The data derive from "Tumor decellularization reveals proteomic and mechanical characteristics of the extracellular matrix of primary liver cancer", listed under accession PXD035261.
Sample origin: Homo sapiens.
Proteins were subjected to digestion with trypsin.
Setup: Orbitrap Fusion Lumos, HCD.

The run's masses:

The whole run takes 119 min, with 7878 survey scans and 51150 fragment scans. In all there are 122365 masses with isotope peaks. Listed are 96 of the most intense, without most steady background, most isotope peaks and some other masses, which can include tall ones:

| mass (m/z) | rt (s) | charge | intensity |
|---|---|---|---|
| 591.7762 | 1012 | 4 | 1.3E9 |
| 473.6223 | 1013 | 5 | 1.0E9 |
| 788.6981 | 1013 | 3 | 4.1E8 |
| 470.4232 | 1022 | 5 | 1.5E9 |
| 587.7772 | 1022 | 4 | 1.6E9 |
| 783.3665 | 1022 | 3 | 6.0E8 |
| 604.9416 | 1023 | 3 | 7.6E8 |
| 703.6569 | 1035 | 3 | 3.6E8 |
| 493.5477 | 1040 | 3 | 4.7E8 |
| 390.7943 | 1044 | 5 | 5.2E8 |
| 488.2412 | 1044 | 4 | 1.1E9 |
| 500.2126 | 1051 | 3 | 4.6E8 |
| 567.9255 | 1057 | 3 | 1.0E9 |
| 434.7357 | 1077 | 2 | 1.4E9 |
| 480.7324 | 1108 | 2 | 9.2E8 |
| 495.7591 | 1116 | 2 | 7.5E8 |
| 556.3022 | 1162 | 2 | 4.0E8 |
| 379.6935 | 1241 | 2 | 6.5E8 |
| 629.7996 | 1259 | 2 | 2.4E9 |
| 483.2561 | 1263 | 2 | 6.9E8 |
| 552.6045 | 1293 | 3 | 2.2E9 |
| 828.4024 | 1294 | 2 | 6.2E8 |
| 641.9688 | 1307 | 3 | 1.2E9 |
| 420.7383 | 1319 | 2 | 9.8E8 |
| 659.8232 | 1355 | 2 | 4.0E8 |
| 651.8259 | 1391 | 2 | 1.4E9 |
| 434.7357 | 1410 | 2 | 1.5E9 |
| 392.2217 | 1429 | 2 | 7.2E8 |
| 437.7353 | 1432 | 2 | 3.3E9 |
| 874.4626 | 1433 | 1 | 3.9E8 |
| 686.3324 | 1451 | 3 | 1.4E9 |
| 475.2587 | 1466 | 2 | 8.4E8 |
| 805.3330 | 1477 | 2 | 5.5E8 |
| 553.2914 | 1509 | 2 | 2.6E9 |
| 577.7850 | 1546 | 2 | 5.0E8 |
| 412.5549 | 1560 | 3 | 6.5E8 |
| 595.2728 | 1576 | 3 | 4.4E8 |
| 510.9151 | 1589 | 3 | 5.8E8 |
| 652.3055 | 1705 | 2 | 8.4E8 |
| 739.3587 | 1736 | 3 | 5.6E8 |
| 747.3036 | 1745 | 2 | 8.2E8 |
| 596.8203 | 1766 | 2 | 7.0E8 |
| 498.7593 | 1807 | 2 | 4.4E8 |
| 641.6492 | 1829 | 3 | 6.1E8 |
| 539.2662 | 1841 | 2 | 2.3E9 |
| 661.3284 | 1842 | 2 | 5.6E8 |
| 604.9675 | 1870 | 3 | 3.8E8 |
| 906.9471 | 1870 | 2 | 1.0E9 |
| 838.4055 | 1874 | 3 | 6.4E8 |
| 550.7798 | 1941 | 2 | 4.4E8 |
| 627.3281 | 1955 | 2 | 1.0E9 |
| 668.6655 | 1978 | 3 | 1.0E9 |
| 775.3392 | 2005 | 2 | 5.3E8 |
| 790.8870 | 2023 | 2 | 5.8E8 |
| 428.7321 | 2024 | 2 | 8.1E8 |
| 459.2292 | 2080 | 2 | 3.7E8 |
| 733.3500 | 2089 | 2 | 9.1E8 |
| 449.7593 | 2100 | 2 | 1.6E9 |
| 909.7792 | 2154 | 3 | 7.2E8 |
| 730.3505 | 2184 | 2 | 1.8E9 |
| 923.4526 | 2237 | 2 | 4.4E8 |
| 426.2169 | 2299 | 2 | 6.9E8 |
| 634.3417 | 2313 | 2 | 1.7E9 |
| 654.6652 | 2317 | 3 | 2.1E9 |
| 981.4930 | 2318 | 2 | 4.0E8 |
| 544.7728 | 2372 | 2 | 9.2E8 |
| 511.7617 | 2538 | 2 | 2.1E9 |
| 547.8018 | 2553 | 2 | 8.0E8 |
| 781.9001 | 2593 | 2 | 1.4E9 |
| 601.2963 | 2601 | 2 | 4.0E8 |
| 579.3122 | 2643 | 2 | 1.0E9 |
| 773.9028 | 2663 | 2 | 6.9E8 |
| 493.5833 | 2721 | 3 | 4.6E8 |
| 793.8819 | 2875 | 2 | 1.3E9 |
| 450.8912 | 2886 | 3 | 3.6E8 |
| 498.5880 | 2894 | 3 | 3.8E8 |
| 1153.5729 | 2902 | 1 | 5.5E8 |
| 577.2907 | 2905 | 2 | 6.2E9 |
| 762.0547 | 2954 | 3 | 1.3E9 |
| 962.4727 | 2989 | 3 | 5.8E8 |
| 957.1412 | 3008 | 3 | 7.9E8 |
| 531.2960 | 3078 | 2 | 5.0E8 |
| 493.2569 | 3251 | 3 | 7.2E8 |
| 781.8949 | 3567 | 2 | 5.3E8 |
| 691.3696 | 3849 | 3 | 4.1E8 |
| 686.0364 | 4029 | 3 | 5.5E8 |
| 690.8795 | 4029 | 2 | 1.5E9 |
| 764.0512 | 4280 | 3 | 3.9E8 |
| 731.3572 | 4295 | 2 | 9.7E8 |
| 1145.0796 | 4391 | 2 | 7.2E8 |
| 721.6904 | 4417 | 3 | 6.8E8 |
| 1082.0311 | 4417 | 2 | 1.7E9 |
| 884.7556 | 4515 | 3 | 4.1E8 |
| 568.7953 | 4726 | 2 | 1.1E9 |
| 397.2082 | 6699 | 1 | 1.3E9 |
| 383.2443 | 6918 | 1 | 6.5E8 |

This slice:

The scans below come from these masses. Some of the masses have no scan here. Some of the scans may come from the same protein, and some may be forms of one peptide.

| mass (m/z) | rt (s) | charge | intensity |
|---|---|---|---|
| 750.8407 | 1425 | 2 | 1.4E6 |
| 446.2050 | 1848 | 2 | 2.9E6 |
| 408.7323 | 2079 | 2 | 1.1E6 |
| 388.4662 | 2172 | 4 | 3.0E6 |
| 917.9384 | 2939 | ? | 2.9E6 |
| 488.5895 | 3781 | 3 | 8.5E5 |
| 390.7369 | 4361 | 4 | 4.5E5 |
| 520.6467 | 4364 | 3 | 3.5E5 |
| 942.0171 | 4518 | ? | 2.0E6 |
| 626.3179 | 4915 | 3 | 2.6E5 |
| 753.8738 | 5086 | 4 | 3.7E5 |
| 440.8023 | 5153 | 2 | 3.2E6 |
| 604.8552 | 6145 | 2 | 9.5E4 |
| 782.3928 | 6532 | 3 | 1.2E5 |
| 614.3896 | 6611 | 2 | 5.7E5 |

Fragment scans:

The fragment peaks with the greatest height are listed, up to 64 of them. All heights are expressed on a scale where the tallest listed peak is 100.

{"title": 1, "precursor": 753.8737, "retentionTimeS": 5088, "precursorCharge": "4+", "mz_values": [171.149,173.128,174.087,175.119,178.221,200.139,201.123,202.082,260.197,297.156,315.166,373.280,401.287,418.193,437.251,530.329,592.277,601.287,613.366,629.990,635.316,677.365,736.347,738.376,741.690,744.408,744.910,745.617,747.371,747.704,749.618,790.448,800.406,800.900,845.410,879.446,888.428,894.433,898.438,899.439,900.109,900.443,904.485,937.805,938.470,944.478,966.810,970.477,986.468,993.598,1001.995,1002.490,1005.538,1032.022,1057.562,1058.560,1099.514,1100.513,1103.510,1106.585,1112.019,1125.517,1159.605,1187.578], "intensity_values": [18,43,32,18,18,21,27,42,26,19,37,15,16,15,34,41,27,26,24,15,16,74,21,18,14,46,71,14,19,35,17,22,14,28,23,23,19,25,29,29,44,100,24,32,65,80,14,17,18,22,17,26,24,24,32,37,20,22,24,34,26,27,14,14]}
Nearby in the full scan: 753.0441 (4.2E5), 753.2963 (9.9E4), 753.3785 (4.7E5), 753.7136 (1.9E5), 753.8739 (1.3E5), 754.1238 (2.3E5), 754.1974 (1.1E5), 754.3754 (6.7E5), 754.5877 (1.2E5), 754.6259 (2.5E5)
Fragment ions: 174.087 a2, 175.119 y1, 202.082 b2, 297.156 b3-H2O, 315.166 b3, 401.287 y3, 530.329 y4, 613.366 y5-CH4SO, 629.990 y16(3+), 677.365 y5, 749.618 precursor-NH3(4+), 790.448 y6, 900.109 y22(3+), 900.443 y22(3+) 13C, 904.485 y7, 937.805 y23(3+), 944.478 y16(2+), 966.810 y24(3+), 1001.995 y17(2+), 1002.490 y17(2+) 13C, 1005.538 y8, 1103.510 b19-NH3(2+), 1106.585 y9, 1112.019 b19(2+), 1125.517 b9
Sequence: NSLFEYQKN(+0.98)NKDSHSLTTNIM(+15.99)EILR
ID confidence: moderate, 75%
Alternative assignments: NSLFEYQKNN(+0.98)KDSHSLTTNIM(+15.99)EILR - very weak, 15%
Too few site-determining ions to place the modification firmly.
Protein: Fibrinogen alpha chain (FGA, P02671)

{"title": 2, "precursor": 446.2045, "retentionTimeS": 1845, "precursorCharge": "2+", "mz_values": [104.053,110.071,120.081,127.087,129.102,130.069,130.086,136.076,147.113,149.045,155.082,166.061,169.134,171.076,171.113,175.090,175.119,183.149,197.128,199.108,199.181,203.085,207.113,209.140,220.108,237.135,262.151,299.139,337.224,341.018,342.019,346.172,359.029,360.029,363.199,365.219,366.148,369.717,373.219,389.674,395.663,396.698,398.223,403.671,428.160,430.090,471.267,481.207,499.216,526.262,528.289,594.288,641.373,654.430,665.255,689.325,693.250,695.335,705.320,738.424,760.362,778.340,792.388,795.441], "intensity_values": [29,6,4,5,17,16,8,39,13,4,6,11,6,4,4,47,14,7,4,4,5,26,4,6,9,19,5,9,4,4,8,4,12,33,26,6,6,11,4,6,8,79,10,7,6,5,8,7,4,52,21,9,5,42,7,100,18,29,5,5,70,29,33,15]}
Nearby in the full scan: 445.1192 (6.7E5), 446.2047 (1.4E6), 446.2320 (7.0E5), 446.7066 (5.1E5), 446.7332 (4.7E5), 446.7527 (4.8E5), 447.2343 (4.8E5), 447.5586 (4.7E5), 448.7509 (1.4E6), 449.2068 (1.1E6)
Fragment ions: 104.053 imm M, 136.076 imm Y, 175.090 a2, 175.119 y1, 203.085 b2, 262.151 y2, 346.172 y3-NH3, 363.199 y3, 366.148 b3, 499.216 int AYYT, 526.262 y4, 689.325 y5, 760.362 y6
Sequence: MAYYTSR
ID confidence: very strong, 99%
Alternative assignments: none
Protein: Collagen alpha-1(XVI) chain (COL16A1, Q07092)

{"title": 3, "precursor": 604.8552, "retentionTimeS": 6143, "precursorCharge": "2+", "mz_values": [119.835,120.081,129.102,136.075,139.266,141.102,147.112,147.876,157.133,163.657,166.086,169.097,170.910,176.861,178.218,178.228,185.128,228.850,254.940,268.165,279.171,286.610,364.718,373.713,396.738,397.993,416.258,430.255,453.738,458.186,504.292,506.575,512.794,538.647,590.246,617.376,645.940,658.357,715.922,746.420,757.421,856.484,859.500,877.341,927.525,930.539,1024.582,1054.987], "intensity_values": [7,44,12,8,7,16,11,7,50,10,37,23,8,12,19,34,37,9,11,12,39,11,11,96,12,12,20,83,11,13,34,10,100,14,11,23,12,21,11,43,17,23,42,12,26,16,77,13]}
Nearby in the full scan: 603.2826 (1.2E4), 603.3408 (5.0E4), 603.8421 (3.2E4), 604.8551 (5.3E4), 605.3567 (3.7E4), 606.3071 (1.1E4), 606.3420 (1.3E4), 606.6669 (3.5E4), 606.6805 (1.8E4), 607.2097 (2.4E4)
Fragment ions: 120.081 imm F, 141.102 int AP-CO, 157.133 a2, 166.086 y1, 169.097 int AP, 185.128 b2, 268.165 int PAV, 279.171 y2, 504.292 int PAVVH, 512.794 y9(2+), 617.376 int PAVVHI, 658.357 y5, 757.421 y6, 856.484 y7, 927.525 y8, 930.539 b9, 1024.582 y9
Sequence: IAPAVVHIELF
ID confidence: very strong, 99%
Alternative assignments: none
Protein: Serine protease HTRA1 (HTRA1, Q92743) (or a close relative)

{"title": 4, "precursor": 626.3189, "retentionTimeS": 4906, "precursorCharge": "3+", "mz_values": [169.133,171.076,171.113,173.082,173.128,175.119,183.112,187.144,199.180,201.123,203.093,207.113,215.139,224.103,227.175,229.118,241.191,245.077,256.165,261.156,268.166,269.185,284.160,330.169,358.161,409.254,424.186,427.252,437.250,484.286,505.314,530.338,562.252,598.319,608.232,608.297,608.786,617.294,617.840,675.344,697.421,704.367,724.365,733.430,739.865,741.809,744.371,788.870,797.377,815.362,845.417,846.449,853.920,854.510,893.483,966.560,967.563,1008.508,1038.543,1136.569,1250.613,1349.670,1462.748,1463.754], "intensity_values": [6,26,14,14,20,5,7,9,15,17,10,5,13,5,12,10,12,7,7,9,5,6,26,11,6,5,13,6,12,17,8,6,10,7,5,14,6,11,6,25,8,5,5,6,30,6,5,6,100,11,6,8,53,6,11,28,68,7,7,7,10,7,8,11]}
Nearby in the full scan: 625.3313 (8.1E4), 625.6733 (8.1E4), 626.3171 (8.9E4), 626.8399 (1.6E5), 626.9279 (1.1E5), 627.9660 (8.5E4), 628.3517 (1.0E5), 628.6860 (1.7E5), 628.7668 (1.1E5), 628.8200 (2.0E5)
Fragment ions: 171.113 b2, 261.156 y2, 358.161 int IDE, 530.338 y4, 617.294 y10-NH3(2+), 675.344 y11(2+), 739.865 y12(2+), 788.870 y13-NH3(2+), 797.377 y13(2+), 853.920 y14(2+), 893.483 y7, 1008.508 y8, 1136.569 y9, 1250.613 y10, 1349.670 y11
Sequence: GLIDEVNQDFTN(+0.98)RINK
ID confidence: strong, 95%
Alternative assignments: none
Protein: Fibrinogen alpha chain (FGA, P02671)

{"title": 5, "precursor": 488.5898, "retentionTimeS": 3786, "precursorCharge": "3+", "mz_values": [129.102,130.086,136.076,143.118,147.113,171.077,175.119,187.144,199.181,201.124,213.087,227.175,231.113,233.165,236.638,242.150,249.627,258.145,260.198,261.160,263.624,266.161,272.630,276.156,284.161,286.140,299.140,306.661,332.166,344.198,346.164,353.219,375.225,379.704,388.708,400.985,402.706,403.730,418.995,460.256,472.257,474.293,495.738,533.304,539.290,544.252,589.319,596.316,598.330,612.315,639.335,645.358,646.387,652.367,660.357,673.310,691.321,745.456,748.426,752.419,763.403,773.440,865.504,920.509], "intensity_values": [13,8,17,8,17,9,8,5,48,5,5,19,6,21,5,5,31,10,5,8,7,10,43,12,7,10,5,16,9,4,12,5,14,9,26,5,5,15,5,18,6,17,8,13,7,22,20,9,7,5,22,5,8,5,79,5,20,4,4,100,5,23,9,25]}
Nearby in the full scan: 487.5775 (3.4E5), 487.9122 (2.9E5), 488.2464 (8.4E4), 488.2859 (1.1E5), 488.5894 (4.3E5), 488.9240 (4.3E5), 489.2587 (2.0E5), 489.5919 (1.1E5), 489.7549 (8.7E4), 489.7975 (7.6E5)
Fragment ions: 129.102 y1-H2O, 130.086 y1-NH3, 136.076 imm Y, 147.113 y1, 233.165 int FI-CO, 258.145 y2-H2O, 261.160 int FI, 263.624 b4-H2O(2+), 266.161 b2, 272.630 b4(2+), 276.156 y2, 286.140 int ADV, 346.164 b5(2+), 375.225 y3, 402.706 b6(2+), 474.293 y4, 495.738 b8(2+), 544.252 b4, 589.319 y5, 660.357 y6, 673.310 b5-H2O, 691.321 b5, 773.440 y7, 920.509 y8
Sequence: HKYN(+0.98)FIADVVEK
ID confidence: strong, 95%
Alternative assignments: none
Protein: Serine protease HTRA1 (HTRA1, Q92743)

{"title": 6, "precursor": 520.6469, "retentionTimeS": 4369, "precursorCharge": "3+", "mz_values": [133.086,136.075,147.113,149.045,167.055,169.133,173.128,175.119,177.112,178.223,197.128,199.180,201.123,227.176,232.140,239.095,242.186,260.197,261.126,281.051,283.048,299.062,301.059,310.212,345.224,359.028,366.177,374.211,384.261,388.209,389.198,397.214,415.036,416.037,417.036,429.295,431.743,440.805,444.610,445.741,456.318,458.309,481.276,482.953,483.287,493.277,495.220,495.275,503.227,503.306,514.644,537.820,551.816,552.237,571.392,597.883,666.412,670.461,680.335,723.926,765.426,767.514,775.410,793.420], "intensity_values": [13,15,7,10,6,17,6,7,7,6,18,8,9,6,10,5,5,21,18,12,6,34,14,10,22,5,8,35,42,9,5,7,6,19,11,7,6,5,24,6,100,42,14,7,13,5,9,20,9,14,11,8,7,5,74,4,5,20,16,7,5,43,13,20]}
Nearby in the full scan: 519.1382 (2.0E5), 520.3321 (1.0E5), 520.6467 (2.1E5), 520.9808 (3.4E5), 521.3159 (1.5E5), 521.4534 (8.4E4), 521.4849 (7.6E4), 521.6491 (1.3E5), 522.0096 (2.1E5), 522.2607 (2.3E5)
Fragment ions: 169.133 int PV-CO, 175.119 y1, 197.128 int PV, 199.180 int LL-CO, 201.123 a2, 227.176 int LL, 232.140 y2, 242.186 int KL, 310.212 int LPV, 345.224 y3, 366.177 b3, 384.261 y7(2+), 388.209 b7-H2O(2+), 397.214 b7(2+), 440.805 y8(2+), 444.610 y12(3+), 445.741 b8(2+), 458.309 y4, 482.953 y13(3+), 495.220 b4, 495.275 b9(2+), 514.644 precursor-H2O(3+), 551.816 b10(2+), 552.237 b5, 571.392 y5, 597.883 y11(2+), 666.412 y12(2+), 670.461 y6, 680.335 b6, 723.926 y13(2+), 765.426 a7, 767.514 y7, 775.410 b7-H2O, 793.420 b7
Sequence: IDHQ(+0.98)GKLPVLLLGR
ID confidence: very strong, 99%
Alternative assignments: none
Protein: Serine protease HTRA1 (HTRA1, Q92743)

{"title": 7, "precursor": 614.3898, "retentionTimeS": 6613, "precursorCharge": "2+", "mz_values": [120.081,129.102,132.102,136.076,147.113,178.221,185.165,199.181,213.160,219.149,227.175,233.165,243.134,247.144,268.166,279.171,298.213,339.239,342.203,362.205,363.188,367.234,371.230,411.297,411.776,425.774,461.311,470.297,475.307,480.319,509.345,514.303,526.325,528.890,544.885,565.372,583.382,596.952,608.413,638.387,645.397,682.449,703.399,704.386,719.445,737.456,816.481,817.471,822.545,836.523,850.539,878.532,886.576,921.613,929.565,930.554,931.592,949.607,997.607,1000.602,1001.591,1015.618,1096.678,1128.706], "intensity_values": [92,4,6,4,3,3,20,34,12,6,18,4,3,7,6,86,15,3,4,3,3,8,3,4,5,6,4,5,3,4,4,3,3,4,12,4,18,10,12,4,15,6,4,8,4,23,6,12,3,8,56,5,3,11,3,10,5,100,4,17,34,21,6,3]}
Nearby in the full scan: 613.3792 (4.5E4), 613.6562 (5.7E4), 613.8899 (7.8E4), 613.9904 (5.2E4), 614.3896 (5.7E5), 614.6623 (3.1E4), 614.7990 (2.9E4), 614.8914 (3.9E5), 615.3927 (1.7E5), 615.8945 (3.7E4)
Fragment ions: 120.081 imm F, 132.102 y1, 185.165 a2, 213.160 b2, 219.149 int VF-CO, 243.134 int LE, 247.144 int VF, 268.166 int LPG, 279.171 y2, 339.239 int KLP, 342.203 b3, 367.234 int PGLV, 371.230 int LEK, 425.774 b8(2+), 470.297 b4, 475.307 b9(2+), 514.303 int PGLVF, 565.372 b5-H2O, 583.382 b5, 645.397 y6, 719.445 b7-H2O, 737.456 b7, 822.545 a8, 850.539 b8, 886.576 y8, 921.613 a9, 931.592 b9-H2O, 949.607 b9, 997.607 y9-H2O, 1015.618 y9, 1096.678 b10, 1128.706 y10
Sequence: VLEKLPGLVFL
ID confidence: very strong, 99%
Alternative assignments: none
Protein: Prolargin (PRELP, P51888)

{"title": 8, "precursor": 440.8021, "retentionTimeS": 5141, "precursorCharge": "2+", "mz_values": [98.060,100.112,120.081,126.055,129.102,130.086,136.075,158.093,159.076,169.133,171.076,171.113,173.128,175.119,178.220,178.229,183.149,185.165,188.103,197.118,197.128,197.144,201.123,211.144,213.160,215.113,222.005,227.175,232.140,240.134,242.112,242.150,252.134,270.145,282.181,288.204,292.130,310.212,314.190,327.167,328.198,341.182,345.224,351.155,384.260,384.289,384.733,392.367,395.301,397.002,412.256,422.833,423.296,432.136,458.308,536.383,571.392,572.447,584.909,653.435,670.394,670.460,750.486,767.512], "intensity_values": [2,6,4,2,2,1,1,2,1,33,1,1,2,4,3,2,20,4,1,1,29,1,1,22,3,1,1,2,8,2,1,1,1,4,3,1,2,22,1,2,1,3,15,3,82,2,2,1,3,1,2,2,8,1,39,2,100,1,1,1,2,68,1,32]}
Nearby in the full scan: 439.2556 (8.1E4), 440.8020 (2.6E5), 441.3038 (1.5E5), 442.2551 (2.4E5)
Against scan 6, the neutral mass is about 679.33 Da lighter. Recurring here: scan 6's y1, y2, y3, y4, y5, y6, y7 and y7(2+).
Fragment ions: 158.093 y1-NH3, 169.133 int PV-CO, 171.113 int LG, 175.119 y1, 183.149 a2, 185.165 int VL-CO, 197.128 int PV, 211.144 b2, 213.160 int VL, 215.113 y2-NH3, 227.175 int LL, 232.140 y2, 310.212 b3, 328.198 y3-NH3, 345.224 y3, 384.260 y7(2+), 395.301 a4, 423.296 b4, 458.308 y4, 536.383 b5, 571.392 y5, 653.435 y6-NH3, 670.460 y6, 750.486 y7-NH3, 767.512 y7
Sequence: LPVLLLGR
ID confidence: very strong, 99%
Alternative assignments: none
Protein: Serine protease HTRA1 (HTRA1, Q92743)

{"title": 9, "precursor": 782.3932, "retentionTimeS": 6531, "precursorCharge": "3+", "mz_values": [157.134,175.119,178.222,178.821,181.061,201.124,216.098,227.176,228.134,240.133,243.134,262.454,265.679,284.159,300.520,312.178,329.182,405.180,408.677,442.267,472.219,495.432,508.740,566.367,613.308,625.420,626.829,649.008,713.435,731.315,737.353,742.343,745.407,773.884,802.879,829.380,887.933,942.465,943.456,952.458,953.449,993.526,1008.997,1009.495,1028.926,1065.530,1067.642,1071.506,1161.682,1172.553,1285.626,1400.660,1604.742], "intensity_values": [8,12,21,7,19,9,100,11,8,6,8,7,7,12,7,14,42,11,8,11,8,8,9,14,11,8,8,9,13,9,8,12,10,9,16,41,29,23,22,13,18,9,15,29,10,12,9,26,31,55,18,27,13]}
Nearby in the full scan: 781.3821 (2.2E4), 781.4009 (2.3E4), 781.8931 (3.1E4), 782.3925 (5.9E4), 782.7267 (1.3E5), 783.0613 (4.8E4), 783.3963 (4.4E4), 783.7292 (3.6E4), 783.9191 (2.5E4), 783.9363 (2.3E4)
Fragment ions: 175.119 y1, 201.124 int LS, 216.098 b2, 227.176 int IL, 228.134 int GLG, 243.134 int LE, 312.178 y2, 329.182 b3, 442.267 b4, 613.308 y5, 742.343 y6, 802.879 y14(2+), 829.380 y7, 887.933 y16(2+), 942.465 y8, 943.456 y17-H2O(2+), 952.458 y17(2+), 1008.997 y18(2+), 1009.495 y18(2+) 13C, 1065.530 y19(2+), 1071.506 y9, 1172.553 y10, 1285.626 y11, 1400.660 y12, 1604.742 y14
Sequence: SQILEGLGFN(+0.98)LTELSESDVHR
ID confidence: strong, 95%
Alternative assignments: none
Protein: Kallistatin (SERPINA4, P29622)

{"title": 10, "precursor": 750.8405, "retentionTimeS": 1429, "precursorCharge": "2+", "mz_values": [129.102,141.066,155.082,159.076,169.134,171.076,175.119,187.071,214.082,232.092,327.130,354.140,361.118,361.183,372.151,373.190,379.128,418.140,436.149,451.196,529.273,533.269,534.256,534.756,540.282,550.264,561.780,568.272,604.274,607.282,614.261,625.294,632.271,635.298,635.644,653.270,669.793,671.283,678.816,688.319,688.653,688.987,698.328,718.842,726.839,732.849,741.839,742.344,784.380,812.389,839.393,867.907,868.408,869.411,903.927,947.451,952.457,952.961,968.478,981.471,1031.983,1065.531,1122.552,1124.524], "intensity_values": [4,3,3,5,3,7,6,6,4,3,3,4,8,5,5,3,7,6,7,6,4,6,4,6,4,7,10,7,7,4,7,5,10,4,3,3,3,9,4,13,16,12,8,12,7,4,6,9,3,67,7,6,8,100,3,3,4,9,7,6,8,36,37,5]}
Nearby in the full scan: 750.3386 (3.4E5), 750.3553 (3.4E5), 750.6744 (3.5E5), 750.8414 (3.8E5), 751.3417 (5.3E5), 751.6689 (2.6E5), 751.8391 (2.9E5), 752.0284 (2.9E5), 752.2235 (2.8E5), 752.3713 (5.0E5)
Fragment ions: 155.082 int GP, 159.076 int GE-CO, 171.076 int GP(+15.99), 175.119 y1, 187.071 int GE, 214.082 b3-H2O, 232.092 b3, 361.118 b4-H2O, 361.183 y3, 372.151 b5-CH4SO, 379.128 b4, 418.140 b5-H2O, 436.149 b5, 529.273 y5, 533.269 y11(2+), 561.780 y12(2+), 568.272 b7-CH4SO, 604.274 a7, 614.261 b7-H2O, 625.294 b8-CH4SO, 632.271 b7, 635.298 y13(2+), 671.283 b8-H2O, 678.816 y14(2+), 718.842 precursor-CH4SO(2+), 741.839 precursor-H2O(2+), 742.344 precursor-H2O(2+) 13C, 812.389 y8, 869.411 y9, 968.478 y10, 1065.531 y11, 1122.552 y12
Sequence: SGSM(+15.99)GPVGP(+15.99)P(+15.99)GPAGER
ID confidence: moderate, 70%
Alternative assignments: anything else - very weak, 30%
Protein: Collagen alpha-1(XVI) chain (COL16A1, Q07092), if the peptide is right

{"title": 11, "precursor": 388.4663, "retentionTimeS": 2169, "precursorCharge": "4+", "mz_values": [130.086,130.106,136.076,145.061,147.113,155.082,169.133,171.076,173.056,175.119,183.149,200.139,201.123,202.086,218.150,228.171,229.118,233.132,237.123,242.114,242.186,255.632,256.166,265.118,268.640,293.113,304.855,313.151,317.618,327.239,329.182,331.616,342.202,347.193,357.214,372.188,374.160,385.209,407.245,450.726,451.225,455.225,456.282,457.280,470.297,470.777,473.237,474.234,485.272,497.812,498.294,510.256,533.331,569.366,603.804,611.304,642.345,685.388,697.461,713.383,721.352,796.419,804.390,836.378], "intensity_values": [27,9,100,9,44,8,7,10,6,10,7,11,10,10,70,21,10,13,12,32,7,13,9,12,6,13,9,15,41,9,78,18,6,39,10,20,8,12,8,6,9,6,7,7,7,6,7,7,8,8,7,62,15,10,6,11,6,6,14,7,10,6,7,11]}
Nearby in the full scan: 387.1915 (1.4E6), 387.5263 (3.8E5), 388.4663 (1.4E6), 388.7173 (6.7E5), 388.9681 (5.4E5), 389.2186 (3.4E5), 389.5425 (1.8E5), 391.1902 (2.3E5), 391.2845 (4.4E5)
Fragment ions: 130.086 y1-NH3, 136.076 imm Y, 145.061 int N(+0.98)G-CO, 147.113 y1, 173.056 int N(+0.98)G, 200.139 y2-H2O, 201.123 y2-NH3, 218.150 y2, 228.171 b2, 229.118 int VE, 237.123 int TY-CO, 242.186 int LK, 255.632 y4(2+), 265.118 int TY, 293.113 int YE, 327.239 b3, 329.182 y3-H2O, 342.202 int VEL, 347.193 y3, 357.214 int KVE, 372.188 int KN(+0.98)GA, 456.282 b4, 470.297 int KVEL, 470.777 b9(2+), 510.256 y4, 569.366 b5, 603.804 y11-H2O(2+), 611.304 y5, 697.461 b6, 721.352 y7-H2O, 836.378 y8-H2O
Sequence: VKVELKN(+0.98)GATYEAK
ID confidence: strong, 90%
Alternative assignments: none
Protein: Serine protease HTRA1 (HTRA1, Q92743)

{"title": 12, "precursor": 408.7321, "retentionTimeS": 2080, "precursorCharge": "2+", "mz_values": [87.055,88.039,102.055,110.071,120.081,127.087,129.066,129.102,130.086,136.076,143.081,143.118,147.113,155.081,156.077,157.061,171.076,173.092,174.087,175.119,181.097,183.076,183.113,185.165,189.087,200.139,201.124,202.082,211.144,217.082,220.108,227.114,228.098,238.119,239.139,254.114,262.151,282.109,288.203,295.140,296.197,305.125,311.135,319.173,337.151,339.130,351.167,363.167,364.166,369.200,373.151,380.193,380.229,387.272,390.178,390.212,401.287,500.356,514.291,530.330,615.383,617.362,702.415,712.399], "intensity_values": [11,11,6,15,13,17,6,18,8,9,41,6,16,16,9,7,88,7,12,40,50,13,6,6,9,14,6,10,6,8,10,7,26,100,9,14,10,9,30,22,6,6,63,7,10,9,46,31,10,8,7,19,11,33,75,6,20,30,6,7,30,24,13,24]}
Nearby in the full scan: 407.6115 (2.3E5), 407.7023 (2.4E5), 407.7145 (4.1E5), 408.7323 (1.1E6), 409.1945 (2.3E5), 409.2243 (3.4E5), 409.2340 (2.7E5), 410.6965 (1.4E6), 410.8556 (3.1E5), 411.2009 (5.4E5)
Fragment ions: 87.055 a1, 88.039 imm D, 174.087 a2, 175.119 y1, 202.082 b2, 288.203 y2, 387.272 y3, 500.356 y4, 615.383 y5, 702.415 y6
Sequence: NSDIVIR
ID confidence: strong, 90%
Alternative assignments: NSDLVIR - very weak, 5%
These differ only by I and L, which have the same mass.
Protein: Metalloproteinase inhibitor 3 (TIMP3, P35625) (or a close relative)

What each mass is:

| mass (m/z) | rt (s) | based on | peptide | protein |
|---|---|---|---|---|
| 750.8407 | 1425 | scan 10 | SGSM(+15.99)GPVGP(+15.99)P(+15.99)GPAGER (uncertain) | COL16A1, if the peptide is right |
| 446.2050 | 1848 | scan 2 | MAYYTSR | COL16A1 |
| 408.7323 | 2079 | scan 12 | NSDIVIR | TIMP3 (or a close relative) |
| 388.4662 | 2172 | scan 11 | VKVELKN(+0.98)GATYEAK | HTRA1 |
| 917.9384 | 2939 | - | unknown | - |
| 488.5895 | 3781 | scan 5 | HKYN(+0.98)FIADVVEK | HTRA1 |
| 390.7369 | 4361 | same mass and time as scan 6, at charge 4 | IDHQ(+0.98)GKLPVLLLGR | HTRA1 |
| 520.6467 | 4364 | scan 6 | IDHQ(+0.98)GKLPVLLLGR | HTRA1 |
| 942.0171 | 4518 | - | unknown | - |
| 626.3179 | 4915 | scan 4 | GLIDEVNQDFTN(+0.98)RINK | FGA |
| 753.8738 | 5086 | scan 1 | NSLFEYQKN(+0.98)NKDSHSLTTNIM(+15.99)EILR (site uncertain) | FGA |
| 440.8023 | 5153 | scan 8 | LPVLLLGR | HTRA1 |
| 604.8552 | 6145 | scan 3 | IAPAVVHIELF | HTRA1 (or a close relative) |
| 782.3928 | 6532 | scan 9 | SQILEGLGFN(+0.98)LTELSESDVHR | SERPINA4 |
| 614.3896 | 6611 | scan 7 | VLEKLPGLVFL | PRELP |

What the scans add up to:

- Scans 1 and 4: 2 peptides of Fibrinogen alpha chain (FGA, P02671). These scans cover residues 72-87 and 90-114 of its 866 residues.
- Scans 3, 5, 6, 8 and 11: 5 peptides of Serine protease HTRA1 (HTRA1, Q92743). These scans cover residues 167-189, 228-241 and 256-269 of its 480 residues. 1 of the peptides could also come from a close relative.